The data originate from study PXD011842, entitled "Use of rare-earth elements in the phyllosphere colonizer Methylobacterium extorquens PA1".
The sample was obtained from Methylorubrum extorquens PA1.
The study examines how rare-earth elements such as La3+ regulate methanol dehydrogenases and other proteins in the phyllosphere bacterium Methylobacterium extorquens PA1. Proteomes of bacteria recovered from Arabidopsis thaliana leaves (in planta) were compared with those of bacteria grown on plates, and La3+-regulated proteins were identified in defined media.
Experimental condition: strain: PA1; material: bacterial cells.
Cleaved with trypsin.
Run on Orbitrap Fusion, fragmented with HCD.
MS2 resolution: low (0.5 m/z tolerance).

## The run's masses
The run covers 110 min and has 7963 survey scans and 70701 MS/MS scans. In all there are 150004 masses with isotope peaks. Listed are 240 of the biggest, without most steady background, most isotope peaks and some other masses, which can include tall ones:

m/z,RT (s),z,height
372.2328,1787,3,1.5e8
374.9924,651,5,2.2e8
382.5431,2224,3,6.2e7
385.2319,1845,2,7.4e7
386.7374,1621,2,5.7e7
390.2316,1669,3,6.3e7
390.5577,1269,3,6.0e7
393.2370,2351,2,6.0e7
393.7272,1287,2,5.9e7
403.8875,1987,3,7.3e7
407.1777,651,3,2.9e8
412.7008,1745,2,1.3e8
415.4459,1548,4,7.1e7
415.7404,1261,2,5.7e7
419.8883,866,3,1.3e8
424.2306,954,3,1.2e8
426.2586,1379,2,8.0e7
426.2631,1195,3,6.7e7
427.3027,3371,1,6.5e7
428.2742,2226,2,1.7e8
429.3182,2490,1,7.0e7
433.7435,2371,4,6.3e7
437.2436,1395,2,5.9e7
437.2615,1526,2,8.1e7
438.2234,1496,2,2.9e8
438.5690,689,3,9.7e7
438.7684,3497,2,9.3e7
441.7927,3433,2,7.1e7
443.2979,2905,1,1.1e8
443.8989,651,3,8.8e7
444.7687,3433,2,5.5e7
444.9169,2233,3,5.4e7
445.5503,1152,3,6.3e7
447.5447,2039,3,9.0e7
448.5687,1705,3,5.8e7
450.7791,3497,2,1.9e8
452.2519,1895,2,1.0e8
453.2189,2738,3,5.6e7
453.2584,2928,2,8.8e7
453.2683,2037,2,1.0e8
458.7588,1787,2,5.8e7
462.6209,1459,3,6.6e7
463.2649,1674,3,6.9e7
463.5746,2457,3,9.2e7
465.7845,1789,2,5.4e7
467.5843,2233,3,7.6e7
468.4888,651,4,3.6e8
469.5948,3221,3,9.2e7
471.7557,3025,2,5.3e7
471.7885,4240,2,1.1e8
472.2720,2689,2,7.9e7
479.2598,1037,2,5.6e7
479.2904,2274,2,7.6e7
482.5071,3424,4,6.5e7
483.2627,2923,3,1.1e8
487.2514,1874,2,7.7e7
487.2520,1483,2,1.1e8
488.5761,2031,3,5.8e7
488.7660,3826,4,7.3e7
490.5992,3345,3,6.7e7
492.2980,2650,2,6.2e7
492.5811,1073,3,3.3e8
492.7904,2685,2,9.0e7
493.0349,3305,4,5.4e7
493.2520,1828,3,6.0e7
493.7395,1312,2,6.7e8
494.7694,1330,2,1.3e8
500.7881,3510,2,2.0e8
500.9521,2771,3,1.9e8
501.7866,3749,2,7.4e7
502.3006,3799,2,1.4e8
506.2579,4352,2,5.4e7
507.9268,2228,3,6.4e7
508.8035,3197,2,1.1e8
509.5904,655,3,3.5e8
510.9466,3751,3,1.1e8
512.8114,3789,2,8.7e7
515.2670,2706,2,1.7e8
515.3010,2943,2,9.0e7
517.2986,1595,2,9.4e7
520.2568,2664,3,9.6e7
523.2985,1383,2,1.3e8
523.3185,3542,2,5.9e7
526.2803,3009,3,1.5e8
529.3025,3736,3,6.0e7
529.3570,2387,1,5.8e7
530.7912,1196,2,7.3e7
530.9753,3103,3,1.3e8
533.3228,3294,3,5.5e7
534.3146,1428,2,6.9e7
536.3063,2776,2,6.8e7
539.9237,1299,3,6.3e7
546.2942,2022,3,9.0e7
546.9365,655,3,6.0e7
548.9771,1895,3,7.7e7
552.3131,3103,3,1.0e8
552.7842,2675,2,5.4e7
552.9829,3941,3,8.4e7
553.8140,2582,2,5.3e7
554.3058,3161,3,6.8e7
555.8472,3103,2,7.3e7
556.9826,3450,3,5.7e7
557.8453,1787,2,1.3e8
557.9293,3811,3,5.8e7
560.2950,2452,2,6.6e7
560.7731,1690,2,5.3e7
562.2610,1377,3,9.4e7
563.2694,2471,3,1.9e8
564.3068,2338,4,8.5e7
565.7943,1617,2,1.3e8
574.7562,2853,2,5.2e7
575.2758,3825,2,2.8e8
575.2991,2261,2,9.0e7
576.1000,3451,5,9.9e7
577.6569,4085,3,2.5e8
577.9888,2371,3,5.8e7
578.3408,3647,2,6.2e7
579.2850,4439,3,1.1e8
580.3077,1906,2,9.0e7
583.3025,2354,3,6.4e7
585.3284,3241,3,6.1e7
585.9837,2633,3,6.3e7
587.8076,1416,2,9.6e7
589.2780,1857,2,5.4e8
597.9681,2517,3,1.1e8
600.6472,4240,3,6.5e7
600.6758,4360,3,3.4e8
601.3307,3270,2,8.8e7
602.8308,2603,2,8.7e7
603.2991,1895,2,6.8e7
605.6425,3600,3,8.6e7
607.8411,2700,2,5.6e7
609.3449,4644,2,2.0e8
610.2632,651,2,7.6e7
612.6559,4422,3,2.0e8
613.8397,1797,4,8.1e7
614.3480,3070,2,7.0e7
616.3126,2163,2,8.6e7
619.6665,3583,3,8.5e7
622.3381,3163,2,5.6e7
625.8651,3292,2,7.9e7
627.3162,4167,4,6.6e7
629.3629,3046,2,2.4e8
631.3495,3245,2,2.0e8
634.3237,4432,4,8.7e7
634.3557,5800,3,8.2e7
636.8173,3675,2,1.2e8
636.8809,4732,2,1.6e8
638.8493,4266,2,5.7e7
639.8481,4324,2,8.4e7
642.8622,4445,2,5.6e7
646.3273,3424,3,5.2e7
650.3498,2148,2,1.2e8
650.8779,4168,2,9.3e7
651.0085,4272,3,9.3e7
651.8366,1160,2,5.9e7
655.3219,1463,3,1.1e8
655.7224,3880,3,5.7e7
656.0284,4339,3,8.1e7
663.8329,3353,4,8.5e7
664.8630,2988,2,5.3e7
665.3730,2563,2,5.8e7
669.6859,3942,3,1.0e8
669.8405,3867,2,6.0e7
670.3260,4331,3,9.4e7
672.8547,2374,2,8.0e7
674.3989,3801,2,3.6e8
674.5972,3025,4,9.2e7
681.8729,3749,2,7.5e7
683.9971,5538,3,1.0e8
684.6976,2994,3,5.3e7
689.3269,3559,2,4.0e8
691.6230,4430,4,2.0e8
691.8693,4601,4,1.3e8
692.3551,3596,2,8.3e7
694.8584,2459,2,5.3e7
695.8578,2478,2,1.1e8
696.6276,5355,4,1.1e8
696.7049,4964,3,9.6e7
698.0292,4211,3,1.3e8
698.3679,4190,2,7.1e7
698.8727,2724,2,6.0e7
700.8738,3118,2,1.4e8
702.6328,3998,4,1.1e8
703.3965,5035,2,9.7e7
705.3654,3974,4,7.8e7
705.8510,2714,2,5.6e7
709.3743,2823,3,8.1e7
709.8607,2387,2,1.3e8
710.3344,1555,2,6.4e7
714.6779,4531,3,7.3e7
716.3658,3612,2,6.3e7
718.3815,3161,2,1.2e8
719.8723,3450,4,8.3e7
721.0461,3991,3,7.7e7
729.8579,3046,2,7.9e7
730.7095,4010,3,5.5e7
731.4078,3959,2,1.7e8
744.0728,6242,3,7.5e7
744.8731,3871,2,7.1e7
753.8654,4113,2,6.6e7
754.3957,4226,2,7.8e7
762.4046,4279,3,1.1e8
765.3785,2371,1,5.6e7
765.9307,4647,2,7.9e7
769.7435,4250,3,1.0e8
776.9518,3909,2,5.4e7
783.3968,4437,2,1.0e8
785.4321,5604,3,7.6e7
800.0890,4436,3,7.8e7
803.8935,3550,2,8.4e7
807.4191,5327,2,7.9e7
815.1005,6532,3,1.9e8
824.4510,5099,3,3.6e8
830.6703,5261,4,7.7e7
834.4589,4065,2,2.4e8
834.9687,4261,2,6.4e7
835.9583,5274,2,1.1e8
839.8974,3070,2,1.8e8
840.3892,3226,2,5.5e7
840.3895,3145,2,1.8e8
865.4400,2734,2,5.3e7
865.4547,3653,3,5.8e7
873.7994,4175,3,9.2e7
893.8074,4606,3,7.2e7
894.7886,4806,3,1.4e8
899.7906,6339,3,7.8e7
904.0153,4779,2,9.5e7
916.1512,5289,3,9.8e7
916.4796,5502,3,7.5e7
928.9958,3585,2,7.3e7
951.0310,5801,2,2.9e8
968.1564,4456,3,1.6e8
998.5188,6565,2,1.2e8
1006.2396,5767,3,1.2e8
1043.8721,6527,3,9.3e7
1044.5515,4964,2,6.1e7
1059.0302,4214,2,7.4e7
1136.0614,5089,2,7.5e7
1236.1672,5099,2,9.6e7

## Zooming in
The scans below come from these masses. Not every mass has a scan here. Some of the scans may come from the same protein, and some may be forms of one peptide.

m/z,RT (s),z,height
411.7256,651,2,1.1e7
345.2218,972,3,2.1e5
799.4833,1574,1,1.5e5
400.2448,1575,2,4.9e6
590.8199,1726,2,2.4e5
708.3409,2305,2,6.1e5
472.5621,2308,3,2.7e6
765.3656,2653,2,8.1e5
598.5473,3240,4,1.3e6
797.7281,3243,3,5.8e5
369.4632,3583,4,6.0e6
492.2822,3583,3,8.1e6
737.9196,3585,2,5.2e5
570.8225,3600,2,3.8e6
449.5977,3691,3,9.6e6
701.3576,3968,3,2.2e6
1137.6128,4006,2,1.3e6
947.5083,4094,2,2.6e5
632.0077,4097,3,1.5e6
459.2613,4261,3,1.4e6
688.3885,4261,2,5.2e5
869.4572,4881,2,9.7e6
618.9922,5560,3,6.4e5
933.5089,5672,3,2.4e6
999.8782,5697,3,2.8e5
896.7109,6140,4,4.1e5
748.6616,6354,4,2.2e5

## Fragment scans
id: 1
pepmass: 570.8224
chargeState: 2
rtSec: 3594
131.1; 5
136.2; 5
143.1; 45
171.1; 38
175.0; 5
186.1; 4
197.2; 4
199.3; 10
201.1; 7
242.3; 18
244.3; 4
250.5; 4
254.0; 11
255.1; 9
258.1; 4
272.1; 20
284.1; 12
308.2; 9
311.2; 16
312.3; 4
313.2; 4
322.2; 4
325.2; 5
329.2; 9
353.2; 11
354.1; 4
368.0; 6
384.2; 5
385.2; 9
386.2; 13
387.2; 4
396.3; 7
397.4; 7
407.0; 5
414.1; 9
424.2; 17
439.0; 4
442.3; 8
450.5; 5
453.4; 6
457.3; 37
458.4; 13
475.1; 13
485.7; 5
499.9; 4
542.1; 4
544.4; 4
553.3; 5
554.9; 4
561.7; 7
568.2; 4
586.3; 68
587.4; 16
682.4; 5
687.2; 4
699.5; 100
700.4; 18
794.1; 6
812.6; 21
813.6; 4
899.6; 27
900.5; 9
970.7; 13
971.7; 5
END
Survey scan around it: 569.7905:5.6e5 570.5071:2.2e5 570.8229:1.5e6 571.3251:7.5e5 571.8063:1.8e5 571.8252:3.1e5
Fragment annotation: 143.1 is a2, 171.1 is b2, 175.0 is y1, 242.3 is b3, 272.1 is y2, 311.2 is b4-H2O, 329.2 is b4, 386.2 is y3, 387.2 is y3 iso1, 407.0 is y7++, 424.2 is b5-H2O, 442.3 is b5, 450.5 is y8++, 457.3 is y4, 458.4 is y4 iso1, 586.3 is y5, 587.4 is y5 iso1, 682.4 is y6-NH3, 699.5 is y6, 700.4 is y6 iso1, 812.6 is y7, 813.6 is y7 iso1, 899.6 is y8, 900.5 is y8 iso1, 970.7 is y9, 971.7 is y9 iso1
Call: GLASLLEANPR
P(correct): 0.99
Competing matches: n/a

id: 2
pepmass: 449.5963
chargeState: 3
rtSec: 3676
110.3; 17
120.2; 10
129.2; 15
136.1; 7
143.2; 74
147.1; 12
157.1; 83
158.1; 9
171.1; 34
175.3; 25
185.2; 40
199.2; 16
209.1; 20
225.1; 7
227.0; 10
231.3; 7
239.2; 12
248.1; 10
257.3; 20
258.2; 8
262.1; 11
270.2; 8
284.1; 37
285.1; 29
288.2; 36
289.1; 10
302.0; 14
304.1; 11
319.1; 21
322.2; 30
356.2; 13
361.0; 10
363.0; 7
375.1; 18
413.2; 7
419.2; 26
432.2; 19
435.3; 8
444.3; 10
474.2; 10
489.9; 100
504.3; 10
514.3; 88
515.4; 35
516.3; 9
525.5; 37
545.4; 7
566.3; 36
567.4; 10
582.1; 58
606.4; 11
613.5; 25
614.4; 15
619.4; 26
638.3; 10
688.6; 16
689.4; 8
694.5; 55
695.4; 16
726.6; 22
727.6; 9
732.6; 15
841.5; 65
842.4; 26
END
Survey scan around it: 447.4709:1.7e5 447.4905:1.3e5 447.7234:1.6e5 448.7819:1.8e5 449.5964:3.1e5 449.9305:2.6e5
Fragment annotation: 110.3 is Imm-H, 120.2 is Imm-F, 157.1 is y1-H2O or a2, 175.3 is y1, 185.2 is b2, 270.2 is a3, 322.2 is y2, 419.2 is y3, 489.9 is y7++, 504.3 is b9-H2O++, 525.5 is y8++, 566.3 is y4, 567.4 is y4 iso1, 582.1 is y9++, 638.3 is y10++, 694.5 is y5, 695.4 is y5 iso1, 841.5 is y6, 842.4 is y6 iso1
Call: ALLAHFKFPFR
P(correct): 0.99
Competing matches: n/a

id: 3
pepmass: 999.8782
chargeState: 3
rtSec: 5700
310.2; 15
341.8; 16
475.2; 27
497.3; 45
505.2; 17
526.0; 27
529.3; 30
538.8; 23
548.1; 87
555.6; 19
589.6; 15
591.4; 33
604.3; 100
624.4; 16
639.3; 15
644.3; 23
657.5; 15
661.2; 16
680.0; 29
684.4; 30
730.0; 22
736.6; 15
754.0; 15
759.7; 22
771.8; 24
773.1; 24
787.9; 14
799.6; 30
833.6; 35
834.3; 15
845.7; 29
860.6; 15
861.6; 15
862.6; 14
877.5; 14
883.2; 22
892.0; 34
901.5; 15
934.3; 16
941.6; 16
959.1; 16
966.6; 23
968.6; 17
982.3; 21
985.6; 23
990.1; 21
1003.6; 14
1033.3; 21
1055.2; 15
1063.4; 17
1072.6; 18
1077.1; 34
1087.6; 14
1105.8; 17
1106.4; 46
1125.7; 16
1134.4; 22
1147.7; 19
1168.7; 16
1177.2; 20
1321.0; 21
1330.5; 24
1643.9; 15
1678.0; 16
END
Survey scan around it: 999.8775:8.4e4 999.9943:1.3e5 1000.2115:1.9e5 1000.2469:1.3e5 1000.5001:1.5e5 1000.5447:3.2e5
Fragment annotation: 497.3 is b10++, 548.1 is b11++, 604.3 is b12++, 661.2 is b13++, 684.4 is a7, 799.6 is b8 or y23-H2O+++, 833.6 is b16++, 845.7 is y7, 883.2 is b17++, 985.6 is y9-H2O, 1003.6 is y9, 1077.1 is b21++, 1087.6 is y10-NH3, 1125.7 is b22++, 1321.0 is y25++, 1678.0 is y15
Call: [+43.0058]-RGTLIAGSHGTLLPTFVETGTPDLVFVR
P(correct): 0.30
Competing matches: n/a

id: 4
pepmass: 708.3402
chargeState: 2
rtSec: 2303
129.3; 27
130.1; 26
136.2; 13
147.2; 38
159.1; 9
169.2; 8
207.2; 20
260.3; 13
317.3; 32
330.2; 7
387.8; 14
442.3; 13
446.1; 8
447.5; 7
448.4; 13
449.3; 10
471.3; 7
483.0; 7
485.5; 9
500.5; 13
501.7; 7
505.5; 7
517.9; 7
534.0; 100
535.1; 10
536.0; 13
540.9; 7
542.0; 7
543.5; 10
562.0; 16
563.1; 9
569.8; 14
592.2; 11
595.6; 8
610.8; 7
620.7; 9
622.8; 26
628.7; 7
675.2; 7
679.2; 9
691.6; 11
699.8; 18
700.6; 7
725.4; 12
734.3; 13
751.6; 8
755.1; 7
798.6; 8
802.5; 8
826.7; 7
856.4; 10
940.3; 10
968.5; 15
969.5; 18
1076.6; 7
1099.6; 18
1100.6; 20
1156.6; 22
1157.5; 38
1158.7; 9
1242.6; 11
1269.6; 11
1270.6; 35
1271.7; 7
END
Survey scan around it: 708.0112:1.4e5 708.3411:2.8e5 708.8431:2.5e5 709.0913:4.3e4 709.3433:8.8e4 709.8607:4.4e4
Fragment annotation: 129.3 is y1-H2O, 136.2 is Imm-Y, 147.2 is y1, 207.2 is a2, 260.3 is y2, 317.3 is y3, 448.4 is y4, 505.5 is y9++, 534.0 is y10++, 734.3 is b7, 968.5 is b9, 1099.6 is b10, 1156.6 is b11, 1269.6 is b12
Call: SFDGRGNYAMGLK
P(correct): 0.99
Competing matches: n/a

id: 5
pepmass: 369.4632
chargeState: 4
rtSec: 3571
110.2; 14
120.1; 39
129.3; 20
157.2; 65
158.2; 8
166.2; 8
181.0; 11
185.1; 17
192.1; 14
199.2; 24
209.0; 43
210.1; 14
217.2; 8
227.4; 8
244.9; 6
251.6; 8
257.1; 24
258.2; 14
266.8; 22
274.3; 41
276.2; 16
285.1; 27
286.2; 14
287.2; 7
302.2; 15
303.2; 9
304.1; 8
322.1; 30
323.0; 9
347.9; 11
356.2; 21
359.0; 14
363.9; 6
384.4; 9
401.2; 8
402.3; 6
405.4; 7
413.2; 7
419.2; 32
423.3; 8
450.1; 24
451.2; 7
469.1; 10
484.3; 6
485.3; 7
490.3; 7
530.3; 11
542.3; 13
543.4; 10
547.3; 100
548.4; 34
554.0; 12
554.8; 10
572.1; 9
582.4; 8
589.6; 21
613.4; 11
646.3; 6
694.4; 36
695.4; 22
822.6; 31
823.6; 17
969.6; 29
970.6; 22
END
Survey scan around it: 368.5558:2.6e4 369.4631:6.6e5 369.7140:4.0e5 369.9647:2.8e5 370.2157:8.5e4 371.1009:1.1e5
Relative to scan 2, the neutral mass is about 128.06 Da heavier. Recurring here: that scan's b2. Moved by the same mass: scan 2's y2 to 450.1 (y3 here), y3 to 547.3 (y4 here), y4 to 694.4 (y5 here), y5 to 822.6 (y6 here), y6 to 969.6 (y7 here).
Fragment annotation: 110.2 is Imm-H, 120.1 is Imm-F, 157.2 is a2, 185.1 is b2, 274.3 is y4++, 285.1 is y2-H2O, 347.9 is y5++, 450.1 is y3, 451.2 is y3 iso1, 485.3 is y7++, 530.3 is y4-NH3, 547.3 is y4, 548.4 is y4 iso1, 554.0 is y8++, 589.6 is y9++, 646.3 is y10++, 694.4 is y5, 822.6 is y6, 823.6 is y6 iso1, 969.6 is y7, 970.6 is y7 iso1
Call: ALLAHFKFPFRQ
P(correct): 0.99
Competing matches: n/a

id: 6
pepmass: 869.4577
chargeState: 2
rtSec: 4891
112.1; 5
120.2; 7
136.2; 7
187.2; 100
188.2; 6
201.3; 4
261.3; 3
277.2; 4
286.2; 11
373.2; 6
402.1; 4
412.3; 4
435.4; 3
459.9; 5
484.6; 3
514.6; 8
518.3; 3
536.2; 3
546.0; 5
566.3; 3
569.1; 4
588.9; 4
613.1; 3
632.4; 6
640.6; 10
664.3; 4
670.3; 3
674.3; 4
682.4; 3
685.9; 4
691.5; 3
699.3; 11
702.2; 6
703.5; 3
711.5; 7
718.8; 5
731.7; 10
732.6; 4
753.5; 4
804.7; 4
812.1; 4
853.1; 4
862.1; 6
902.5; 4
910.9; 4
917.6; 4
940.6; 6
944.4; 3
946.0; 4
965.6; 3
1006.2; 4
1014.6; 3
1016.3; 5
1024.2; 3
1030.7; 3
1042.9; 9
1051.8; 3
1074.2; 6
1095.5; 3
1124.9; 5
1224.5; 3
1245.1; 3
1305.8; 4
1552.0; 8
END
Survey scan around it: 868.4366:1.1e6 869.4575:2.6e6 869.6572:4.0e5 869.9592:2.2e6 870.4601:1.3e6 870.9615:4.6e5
Fragment annotation: 120.2 is Imm-F, 187.2 is y2, 286.2 is y3, 518.3 is b5-H2O, 536.2 is b5, 566.3 is y11++, 917.6 is y9, 1030.7 is y10, 1305.8 is b13, 1552.0 is b15
Call: YSGDLATLGKGELFVPA
P(correct): 0.99
Competing matches: n/a

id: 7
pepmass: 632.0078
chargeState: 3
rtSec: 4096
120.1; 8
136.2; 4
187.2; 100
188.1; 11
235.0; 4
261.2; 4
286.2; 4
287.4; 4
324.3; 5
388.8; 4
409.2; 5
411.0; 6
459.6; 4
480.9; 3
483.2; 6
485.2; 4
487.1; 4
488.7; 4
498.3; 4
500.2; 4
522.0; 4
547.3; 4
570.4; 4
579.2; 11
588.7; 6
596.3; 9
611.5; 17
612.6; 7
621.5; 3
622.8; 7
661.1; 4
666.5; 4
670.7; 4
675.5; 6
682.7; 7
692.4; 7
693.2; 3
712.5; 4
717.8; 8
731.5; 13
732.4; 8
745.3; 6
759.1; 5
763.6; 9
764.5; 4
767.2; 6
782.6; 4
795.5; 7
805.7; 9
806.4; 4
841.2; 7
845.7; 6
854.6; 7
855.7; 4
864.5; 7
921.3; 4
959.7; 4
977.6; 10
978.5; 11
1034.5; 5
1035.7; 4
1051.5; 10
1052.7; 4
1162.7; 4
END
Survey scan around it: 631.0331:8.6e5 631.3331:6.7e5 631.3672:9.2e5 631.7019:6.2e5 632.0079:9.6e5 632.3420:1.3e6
Compared with scan 6, this peptide measures about 156.10 Da heavier. Shared peaks include that scan's y2 and y3. Shifted by that mass: that scan's b5 to 692.4 (b6 here).
Fragment annotation: 120.1 is Imm-F, 136.2 is Imm-Y, 187.2 is y2, 286.2 is y3, 459.6 is y9++, 579.2 is b5, 692.4 is b6, 693.2 is b6 iso1, 731.5 is b14++, 763.6 is b7, 764.5 is b7 iso1, 854.6 is b16++, 864.5 is b8, 977.6 is b9, 1034.5 is b10, 1035.7 is b10 iso1, 1162.7 is b11
Call: RYSGDLATLGKGELFVPA
P(correct): 0.99
Competing matches: n/a

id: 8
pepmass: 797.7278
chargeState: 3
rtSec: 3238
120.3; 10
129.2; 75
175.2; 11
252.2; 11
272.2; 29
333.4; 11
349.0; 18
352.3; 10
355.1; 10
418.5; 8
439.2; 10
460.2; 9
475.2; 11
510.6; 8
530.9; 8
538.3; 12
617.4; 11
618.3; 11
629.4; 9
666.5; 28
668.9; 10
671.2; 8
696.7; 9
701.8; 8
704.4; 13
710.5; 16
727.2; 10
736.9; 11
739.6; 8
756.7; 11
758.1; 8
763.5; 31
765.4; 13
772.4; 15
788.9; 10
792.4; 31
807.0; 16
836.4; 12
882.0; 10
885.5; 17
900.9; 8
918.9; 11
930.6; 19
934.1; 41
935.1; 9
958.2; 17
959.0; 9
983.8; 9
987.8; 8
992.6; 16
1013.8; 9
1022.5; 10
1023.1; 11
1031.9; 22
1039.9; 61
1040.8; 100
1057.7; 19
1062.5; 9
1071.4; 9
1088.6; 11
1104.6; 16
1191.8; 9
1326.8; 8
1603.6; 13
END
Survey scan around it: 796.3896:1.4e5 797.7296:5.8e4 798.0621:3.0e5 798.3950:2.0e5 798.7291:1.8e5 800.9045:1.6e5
Fragment annotation: 175.2 is y3++, 349.0 is y3, 460.2 is y4-NH3, 900.9 is b16++, 934.1 is y16++, 958.2 is b17++, 1022.5 is b18++, 1039.9 is y18++
Call: ALKPDGGELLEERLDYDQKDS
P(correct): 0.90
Competing matches: n/a

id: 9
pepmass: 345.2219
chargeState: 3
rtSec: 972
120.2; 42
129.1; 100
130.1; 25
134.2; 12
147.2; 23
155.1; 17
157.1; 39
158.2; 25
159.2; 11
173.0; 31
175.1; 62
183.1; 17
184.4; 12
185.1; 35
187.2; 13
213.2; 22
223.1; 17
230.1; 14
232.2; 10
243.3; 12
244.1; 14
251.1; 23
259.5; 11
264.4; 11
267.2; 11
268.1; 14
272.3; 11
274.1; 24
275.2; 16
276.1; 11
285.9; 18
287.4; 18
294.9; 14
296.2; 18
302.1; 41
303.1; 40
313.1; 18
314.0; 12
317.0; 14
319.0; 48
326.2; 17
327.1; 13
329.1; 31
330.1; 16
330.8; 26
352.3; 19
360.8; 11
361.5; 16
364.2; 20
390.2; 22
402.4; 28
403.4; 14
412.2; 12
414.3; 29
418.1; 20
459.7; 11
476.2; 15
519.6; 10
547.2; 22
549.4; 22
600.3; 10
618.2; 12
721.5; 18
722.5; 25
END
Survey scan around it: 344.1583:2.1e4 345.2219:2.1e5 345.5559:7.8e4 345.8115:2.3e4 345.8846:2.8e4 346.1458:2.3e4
Fragment annotation: 120.2 is Imm-F, 157.1 is y1-H2O or b3++, 175.1 is y1, 243.3 is b5++, 274.1 is y2, 313.1 is b3, 317.0 is b6++ or y5-H2O++, 361.5 is y6++, 402.4 is y3, 418.1 is y7++, 549.4 is y4, 721.5 is y6
Call: KAIATFKVR
P(correct): 0.70
Competing matches: n/a

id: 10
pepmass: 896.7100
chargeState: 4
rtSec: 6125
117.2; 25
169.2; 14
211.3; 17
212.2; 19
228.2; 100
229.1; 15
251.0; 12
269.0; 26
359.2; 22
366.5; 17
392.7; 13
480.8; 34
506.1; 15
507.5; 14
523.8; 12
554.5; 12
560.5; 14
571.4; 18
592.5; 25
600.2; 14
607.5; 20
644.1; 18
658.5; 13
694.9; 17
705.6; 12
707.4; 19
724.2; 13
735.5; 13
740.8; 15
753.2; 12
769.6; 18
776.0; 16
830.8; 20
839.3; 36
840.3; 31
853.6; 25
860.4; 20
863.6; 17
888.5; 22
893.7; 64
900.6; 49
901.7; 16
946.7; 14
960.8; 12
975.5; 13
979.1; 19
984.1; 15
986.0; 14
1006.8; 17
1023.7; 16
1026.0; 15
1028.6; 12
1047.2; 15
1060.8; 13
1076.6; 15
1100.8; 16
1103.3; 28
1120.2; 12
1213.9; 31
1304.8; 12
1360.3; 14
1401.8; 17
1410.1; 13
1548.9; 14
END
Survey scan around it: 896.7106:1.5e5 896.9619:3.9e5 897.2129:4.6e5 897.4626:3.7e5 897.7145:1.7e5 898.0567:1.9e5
Fragment annotation: 228.2 is b2, 359.2 is b3, 507.5 is y8++, 607.5 is y10++, 658.5 is b13++, 705.6 is y12++, 707.4 is b7, 735.5 is y6-H2O, 888.5 is b17++, 900.6 is y7, 901.7 is y7 iso1, 979.1 is y27+++, 1100.8 is y9, 1213.9 is y10
Call: VQMFSGGNRLPAGPFTDMPGNPVLSLFLENHLK
P(correct): 0.99
Competing matches: n/a

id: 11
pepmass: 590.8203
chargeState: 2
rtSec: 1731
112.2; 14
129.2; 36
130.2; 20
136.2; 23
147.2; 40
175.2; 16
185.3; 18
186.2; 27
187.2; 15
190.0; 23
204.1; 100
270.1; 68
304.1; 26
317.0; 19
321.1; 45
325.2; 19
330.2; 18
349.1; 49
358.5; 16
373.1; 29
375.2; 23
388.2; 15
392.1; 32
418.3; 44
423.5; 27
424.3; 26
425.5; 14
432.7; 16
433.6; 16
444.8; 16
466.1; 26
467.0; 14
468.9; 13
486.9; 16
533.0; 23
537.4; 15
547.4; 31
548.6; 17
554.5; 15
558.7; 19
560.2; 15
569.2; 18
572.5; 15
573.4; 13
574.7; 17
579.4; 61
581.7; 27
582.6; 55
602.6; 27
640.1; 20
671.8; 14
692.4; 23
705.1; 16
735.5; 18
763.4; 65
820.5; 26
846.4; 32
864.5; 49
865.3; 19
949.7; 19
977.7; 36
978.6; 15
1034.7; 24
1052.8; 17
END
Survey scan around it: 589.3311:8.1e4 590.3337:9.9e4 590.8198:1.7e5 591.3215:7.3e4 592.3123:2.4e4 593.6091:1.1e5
Compared with scan 7, the neutral mass is about 713.38 Da lighter. The peaks in common include scan 7's b5, b6, b7, b8, b9 and b10.
Fragment annotation: 129.2 is a1 or y1-H2O, 136.2 is Imm-Y, 147.2 is y1, 186.2 is y2-H2O, 204.1 is y2, 418.3 is y4, 579.4 is b5, 602.6 is y6, 692.4 is b6, 735.5 is a7, 763.4 is b7, 846.4 is b8-H2O, 864.5 is b8, 949.7 is a9, 977.7 is b9, 978.6 is b9 iso1, 1034.7 is b10
Call: RYSGDLATLGK
P(correct): 0.99
Competing matches: n/a

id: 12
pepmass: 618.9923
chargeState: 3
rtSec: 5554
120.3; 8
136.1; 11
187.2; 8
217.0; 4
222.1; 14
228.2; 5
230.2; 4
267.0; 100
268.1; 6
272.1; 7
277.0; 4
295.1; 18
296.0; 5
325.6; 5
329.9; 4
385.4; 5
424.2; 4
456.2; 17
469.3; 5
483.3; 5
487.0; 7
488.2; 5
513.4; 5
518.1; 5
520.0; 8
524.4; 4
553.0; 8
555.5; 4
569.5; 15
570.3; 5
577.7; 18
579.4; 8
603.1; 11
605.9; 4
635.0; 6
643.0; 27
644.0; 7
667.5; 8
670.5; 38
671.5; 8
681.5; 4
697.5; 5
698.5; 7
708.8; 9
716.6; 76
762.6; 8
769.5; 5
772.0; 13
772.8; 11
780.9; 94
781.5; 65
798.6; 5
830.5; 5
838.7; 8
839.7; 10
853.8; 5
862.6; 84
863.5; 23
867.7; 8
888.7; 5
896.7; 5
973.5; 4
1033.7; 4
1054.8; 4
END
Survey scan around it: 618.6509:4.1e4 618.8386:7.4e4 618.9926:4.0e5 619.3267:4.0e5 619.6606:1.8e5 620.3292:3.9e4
Fragment annotation: 120.3 is Imm-F, 136.1 is Imm-Y, 267.0 is a2, 272.1 is y2, 295.1 is b2, 424.2 is b3, 456.2 is y4, 520.0 is y9++, 569.5 is y5, 570.3 is y5 iso1, 577.7 is y10++, 643.0 is y11++, 670.5 is y6, 671.5 is y6 iso1, 716.6 is y12++, 769.5 is y7, 772.0 is y13-H2O++, 780.9 is y13++, 862.6 is y14++, 973.5 is b7
Call: MYEFMDRLVTIALPR
P(correct): 0.99
Competing matches: n/a

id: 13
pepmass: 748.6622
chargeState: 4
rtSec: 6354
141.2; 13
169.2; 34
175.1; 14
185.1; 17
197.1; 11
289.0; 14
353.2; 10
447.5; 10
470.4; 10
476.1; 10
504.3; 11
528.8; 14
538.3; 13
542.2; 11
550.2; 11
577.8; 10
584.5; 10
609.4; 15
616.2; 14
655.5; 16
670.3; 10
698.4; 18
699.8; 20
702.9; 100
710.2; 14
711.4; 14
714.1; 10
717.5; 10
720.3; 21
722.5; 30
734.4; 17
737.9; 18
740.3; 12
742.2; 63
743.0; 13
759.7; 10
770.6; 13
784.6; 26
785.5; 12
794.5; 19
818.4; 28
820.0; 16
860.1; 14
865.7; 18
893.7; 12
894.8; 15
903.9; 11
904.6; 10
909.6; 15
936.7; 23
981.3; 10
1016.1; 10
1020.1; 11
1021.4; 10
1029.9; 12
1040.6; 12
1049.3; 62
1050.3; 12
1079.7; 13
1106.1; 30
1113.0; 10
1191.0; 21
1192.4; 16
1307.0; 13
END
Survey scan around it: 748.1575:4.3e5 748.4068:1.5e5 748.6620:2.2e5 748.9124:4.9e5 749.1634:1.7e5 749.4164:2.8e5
Fragment annotation: 175.1 is y1, 185.1 is b2, 538.3 is y4, 609.4 is y5, 717.5 is b15-H2O++, 722.5 is y6, 794.5 is y23+++, 903.9 is y17++, 936.7 is y27+++, 1049.3 is y20++, 1106.1 is y21++, 1191.0 is y23++, 1192.4 is b24++
Call: IAPVC[+57.0215]AGLISGFGAHSYVLGLDALAHLLR
P(correct): 0.90
Competing matches: n/a

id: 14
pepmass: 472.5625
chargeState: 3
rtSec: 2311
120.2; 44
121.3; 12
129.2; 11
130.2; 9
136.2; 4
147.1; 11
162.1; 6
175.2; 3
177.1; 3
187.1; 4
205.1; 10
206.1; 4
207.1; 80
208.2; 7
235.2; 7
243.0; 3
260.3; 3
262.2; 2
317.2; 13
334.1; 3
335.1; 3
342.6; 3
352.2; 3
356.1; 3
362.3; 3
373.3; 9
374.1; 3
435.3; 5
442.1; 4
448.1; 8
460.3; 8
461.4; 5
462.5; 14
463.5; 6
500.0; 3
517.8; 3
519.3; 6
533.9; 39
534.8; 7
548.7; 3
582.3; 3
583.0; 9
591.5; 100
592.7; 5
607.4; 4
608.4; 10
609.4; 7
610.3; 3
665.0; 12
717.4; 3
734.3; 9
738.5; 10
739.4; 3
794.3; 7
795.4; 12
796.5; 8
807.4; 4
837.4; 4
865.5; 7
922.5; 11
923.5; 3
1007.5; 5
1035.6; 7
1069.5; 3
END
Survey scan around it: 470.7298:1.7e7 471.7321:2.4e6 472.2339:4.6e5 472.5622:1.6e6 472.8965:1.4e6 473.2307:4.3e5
The same neutral mass as scan 4, at another charge and at about the same time. The peaks in common include that scan's b7, y1, y3 and y10++.
Fragment annotation: 120.2 is Imm-F, 129.2 is y1-H2O, 136.2 is Imm-Y, 147.1 is y1, 207.1 is a2, 235.2 is b2, 317.2 is y3, 519.3 is y5, 533.9 is y10++, 591.5 is y11++, 665.0 is y12++, 734.3 is b7
Call: SFDGRGNYAMGLK
P(correct): 0.99
Competing matches: n/a

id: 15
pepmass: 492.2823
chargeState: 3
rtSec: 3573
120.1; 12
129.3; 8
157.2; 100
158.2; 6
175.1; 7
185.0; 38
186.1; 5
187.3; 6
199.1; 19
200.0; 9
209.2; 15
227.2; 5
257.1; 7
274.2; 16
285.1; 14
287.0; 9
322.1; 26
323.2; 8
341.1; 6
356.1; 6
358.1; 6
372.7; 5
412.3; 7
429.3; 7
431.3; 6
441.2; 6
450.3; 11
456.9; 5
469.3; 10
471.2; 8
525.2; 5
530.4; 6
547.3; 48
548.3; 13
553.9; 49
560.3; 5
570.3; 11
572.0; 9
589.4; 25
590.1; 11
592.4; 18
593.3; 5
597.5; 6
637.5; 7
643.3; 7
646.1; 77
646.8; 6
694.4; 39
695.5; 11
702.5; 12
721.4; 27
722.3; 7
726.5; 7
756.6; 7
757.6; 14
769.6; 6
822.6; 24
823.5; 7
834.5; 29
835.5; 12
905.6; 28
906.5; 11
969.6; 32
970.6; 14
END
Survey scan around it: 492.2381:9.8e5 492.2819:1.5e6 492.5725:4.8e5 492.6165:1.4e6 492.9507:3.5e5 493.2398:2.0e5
Same neutral mass as scan 5, at another charge and at about the same time. The peaks in common include that scan's y4, y4++, y5, y6, y7, y8++, y9++ and y10++.
Fragment annotation: 120.1 is Imm-F, 157.2 is a2, 185.0 is b2, 274.2 is y4++, 450.3 is y3, 547.3 is y4, 548.3 is y4 iso1, 553.9 is y8++, 589.4 is y9++, 646.1 is y10++, 694.4 is y5, 695.5 is y5 iso1, 702.5 is y11++, 822.6 is y6, 823.5 is y6 iso1, 969.6 is y7, 970.6 is y7 iso1
Call: ALLAHFKFPFRQ
P(correct): 0.99
Competing matches: n/a

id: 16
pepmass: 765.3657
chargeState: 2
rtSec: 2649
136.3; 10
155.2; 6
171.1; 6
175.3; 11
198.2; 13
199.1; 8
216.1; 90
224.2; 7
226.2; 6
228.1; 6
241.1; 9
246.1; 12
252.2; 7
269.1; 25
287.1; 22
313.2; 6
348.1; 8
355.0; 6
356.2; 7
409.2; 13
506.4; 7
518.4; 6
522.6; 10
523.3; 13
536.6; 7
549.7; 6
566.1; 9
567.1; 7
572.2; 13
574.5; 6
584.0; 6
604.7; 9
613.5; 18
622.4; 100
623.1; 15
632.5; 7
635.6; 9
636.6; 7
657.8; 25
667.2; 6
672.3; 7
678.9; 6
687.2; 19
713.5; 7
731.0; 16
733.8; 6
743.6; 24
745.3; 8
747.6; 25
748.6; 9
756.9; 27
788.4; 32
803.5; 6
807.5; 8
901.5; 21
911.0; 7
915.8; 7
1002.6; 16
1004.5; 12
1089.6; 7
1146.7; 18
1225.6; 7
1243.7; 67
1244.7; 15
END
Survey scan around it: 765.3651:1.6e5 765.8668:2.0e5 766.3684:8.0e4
Fragment annotation: 136.3 is Imm-Y, 175.3 is y1, 198.2 is b2-H2O, 216.1 is b2, 228.1 is y2-H2O, 246.1 is y2, 269.1 is b3-H2O, 287.1 is b3, 356.2 is a4, 409.2 is y3, 613.5 is y11-H2O++, 622.4 is y11++, 657.8 is y12++, 687.2 is y5, 788.4 is y6, 901.5 is y7, 1002.6 is y8, 1089.6 is y9, 1146.7 is y10, 1225.6 is y11-H2O, 1243.7 is y11, 1244.7 is y11 iso1
Call: NTAPGSTLTYDYAR
P(correct): 0.99
Competing matches: n/a

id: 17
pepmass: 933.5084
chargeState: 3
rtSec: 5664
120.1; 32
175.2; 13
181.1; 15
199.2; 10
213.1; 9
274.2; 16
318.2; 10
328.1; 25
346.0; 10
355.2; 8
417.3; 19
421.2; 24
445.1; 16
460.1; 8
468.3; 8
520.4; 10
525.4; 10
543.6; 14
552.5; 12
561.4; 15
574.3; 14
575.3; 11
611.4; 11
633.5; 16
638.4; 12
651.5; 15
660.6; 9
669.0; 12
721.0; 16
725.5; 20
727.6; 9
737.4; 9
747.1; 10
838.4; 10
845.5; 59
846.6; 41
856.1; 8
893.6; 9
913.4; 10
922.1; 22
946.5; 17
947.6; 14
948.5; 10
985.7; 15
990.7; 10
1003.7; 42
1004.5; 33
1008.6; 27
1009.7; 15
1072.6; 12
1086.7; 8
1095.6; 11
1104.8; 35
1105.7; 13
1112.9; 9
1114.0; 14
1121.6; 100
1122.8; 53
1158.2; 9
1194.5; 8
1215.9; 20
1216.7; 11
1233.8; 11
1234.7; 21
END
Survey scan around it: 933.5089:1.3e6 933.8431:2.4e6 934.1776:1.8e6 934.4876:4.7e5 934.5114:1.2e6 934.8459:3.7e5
Fragment annotation: 120.1 is Imm-F, 175.2 is y1, 274.2 is y2, 421.2 is y3, 520.4 is y4, 561.4 is b12++, 633.5 is y5, 651.5 is b14-H2O++, 660.6 is b14++, 737.4 is b8, 845.5 is y7, 846.6 is y7 iso1, 946.5 is y8, 985.7 is y9-H2O, 990.7 is b11-H2O, 1003.7 is y9, 1004.5 is y9 iso1, 1008.6 is b11, 1009.7 is b11 iso1, 1086.7 is y10-H2O, 1104.8 is y10, 1105.7 is y10 iso1, 1121.6 is b12, 1122.8 is b12 iso1, 1233.8 is y11
Call: GTLIAGSHGTLLPTFVETGTPDLVFVR
P(correct): 0.99
Competing matches: n/a

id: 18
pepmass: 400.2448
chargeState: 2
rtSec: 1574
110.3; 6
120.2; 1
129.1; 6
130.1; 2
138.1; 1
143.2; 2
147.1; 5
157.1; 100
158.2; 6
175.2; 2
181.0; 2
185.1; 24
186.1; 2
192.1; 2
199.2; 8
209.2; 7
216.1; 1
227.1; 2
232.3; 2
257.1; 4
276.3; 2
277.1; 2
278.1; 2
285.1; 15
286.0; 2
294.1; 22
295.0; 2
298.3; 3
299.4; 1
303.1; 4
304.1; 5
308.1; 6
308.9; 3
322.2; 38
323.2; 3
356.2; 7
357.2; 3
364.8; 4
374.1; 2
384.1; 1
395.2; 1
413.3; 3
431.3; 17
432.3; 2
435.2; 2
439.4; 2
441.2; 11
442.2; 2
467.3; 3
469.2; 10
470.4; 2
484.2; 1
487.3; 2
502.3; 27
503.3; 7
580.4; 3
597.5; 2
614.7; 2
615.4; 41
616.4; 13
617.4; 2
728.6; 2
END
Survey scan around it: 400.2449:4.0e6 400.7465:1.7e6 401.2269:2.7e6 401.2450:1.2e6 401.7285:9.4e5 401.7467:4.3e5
Against scan 2, the neutral mass is about 547.29 Da lighter. The peaks in common include scan 2's b2. Shifted by that mass, divided by the ion's charge: that scan's y5 to 147.1 (y1 here), y6 to 294.1 (y2 here), y10++ to 364.8 (y6++ here).
Fragment annotation: 129.1 is y1-H2O, 147.1 is y1, 157.1 is a2, 185.1 is b2, 276.3 is y2-H2O, 294.1 is y2, 298.3 is b3, 364.8 is y6++, 413.3 is y3-H2O, 431.3 is y3, 432.3 is y3 iso1, 502.3 is y4, 503.3 is y4 iso1, 615.4 is y5, 616.4 is y5 iso1, 728.6 is y6
Call: ALLAHFK
P(correct): 0.99
Competing matches: n/a

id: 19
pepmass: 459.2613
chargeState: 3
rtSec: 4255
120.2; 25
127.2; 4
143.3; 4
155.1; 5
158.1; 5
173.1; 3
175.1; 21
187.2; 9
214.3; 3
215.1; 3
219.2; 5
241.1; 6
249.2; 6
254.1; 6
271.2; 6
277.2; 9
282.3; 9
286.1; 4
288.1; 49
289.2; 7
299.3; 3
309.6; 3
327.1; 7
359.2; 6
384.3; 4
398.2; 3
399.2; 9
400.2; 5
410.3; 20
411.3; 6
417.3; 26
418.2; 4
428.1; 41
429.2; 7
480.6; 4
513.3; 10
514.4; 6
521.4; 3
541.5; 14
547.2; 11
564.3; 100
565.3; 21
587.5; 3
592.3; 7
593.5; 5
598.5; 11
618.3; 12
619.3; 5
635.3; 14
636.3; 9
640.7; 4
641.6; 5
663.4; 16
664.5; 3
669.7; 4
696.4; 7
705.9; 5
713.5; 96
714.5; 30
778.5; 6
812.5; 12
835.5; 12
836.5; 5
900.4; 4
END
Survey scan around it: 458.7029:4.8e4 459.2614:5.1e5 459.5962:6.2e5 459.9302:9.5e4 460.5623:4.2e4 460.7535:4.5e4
Fragment annotation: 120.2 is Imm-F, 158.1 is y1-NH3, 175.1 is y1, 288.1 is y2, 299.3 is a3, 399.2 is y3-H2O, 410.3 is b4-H2O, 417.3 is y3, 428.1 is b4, 429.2 is b4 iso1, 513.3 is a5, 541.5 is b5, 547.2 is y4-NH3, 564.3 is y4, 565.3 is y4 iso1, 598.5 is b6, 663.4 is y5, 664.5 is y5 iso1, 696.4 is b7-NH3, 713.5 is b7, 714.5 is b7 iso1, 778.5 is y6, 812.5 is b8, 835.5 is y7, 836.5 is y7 iso1
Call: RGLTLGDVFEIR
P(correct): 0.99
Competing matches: n/a

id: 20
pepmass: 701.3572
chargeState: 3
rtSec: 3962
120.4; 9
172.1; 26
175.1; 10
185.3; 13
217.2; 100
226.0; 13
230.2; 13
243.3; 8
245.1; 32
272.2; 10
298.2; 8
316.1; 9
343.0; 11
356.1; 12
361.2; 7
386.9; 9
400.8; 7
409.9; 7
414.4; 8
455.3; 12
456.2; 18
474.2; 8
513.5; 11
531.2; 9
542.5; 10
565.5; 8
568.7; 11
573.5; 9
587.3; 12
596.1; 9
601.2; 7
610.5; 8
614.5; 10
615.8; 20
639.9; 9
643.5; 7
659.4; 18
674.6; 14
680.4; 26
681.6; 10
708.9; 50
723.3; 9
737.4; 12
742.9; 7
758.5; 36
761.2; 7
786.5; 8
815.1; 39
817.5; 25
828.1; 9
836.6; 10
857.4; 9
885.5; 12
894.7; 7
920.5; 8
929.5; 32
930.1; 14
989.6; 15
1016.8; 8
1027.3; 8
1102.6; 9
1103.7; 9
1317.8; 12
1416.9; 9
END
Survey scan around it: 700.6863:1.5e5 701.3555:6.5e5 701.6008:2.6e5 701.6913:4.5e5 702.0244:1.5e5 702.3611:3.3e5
Fragment annotation: 175.1 is y1, 217.2 is a2, 245.1 is b2, 298.2 is b3-H2O, 316.1 is b3, 456.2 is b5-H2O or b10-H2O++, 474.2 is b5, 565.5 is y5-H2O, 587.3 is b6 or y11++, 615.8 is y12++, 643.5 is b14++, 659.4 is y13++, 680.4 is y6, 681.6 is y6 iso1, 708.9 is y14++, 758.5 is y15++, 815.1 is y16++, 817.5 is y7, 920.5 is y19-H2O++, 929.5 is b10 or y19++, 989.6 is y9, 1102.6 is y10, 1317.8 is y13, 1416.9 is y14
Call: MIAGTIVVSGALGDHPGYGMR
P(correct): 0.99
Competing matches: n/a

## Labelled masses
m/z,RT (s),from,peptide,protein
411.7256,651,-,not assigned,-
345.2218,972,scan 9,KAIATFKVR (uncertain),"rplE, if the peptide is right"
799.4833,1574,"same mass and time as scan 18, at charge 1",ALLAHFK,rplE
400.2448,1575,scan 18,ALLAHFK,rplE
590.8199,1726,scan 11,RYSGDLATLGK,Formylmethanofuran dehydrogenase subunit C (A0ABF7PFK3)
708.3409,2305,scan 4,SFDGRGNYAMGLK,rplE
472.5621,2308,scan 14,SFDGRGNYAMGLK,rplE
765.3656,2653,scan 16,NTAPGSTLTYDYAR,Uncharacterized protein (A0AAX3WKG7)
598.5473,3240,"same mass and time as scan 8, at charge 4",ALKPDGGELLEERLDYDQKDS,Uncharacterized protein (A0AAX3WKG7)
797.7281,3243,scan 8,ALKPDGGELLEERLDYDQKDS,Uncharacterized protein (A0AAX3WKG7)
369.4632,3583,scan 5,ALLAHFKFPFRQ,rplE
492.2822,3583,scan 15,ALLAHFKFPFRQ,rplE
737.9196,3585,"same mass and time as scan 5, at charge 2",ALLAHFKFPFRQ,rplE
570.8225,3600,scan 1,GLASLLEANPR,Uncharacterized protein (A0AAX3WKG7)
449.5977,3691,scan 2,ALLAHFKFPFR,rplE
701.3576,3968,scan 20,MIAGTIVVSGALGDHPGYGMR,Formylmethanofuran dehydrogenase subunit C (A0ABF7PFK3)
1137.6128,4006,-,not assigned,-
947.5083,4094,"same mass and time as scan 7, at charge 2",RYSGDLATLGKGELFVPA,Formylmethanofuran dehydrogenase subunit C (A0ABF7PFK3)
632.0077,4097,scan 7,RYSGDLATLGKGELFVPA,Formylmethanofuran dehydrogenase subunit C (A0ABF7PFK3)
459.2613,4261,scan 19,RGLTLGDVFEIR,Formylmethanofuran dehydrogenase subunit C (A0ABF7PFK3)
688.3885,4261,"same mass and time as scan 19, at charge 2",RGLTLGDVFEIR,Formylmethanofuran dehydrogenase subunit C (A0ABF7PFK3)
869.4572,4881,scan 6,YSGDLATLGKGELFVPA,Formylmethanofuran dehydrogenase subunit C (A0ABF7PFK3)
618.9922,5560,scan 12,MYEFMDRLVTIALPR,rplE
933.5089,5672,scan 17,GTLIAGSHGTLLPTFVETGTPDLVFVR,Formylmethanofuran dehydrogenase subunit C (A0ABF7PFK3)
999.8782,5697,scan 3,[+43.0058]-RGTLIAGSHGTLLPTFVETGTPDLVFVR (only a guess),"Formylmethanofuran dehydrogenase subunit C (A0ABF7PFK3), if the peptide is right"
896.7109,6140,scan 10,VQMFSGGNRLPAGPFTDMPGNPVLSLFLENHLK,Uncharacterized protein (A0AAX3WKG7)
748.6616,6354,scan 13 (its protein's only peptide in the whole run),IAPVC[+57.0215]AGLISGFGAHSYVLGLDALAHLLR,aroQ (rests on one peptide)

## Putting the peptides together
- Scans 1, 8, 10 and 16: 4 peptides of Uncharacterized protein (KEC54_10290, A0AAX3WKG7, Methylorubrum extorquens). These scans cover residues 65-78, 112-155 and 229-249 of its 249 residues.
- Scans 2, 4, 5, 12, 14, 15 and 18: 5 peptides of Large ribosomal subunit protein uL5 (rplE, A0A1S1P4W9, Methylorubrum extorquens). These scans cover residues 105-119, 130-142 and 177-188 of its 188 residues. Scan 9 may belong here too.
- Scans 6, 7, 11, 17, 19 and 20: 6 peptides of Formylmethanofuran dehydrogenase subunit C (Mext_1824, A0ABF7PFK3, Methylorubrum extorquens). These scans cover residues 42-53, 177-197, 199-225 and 248-265 of its 265 residues. Scan 3 may belong here too.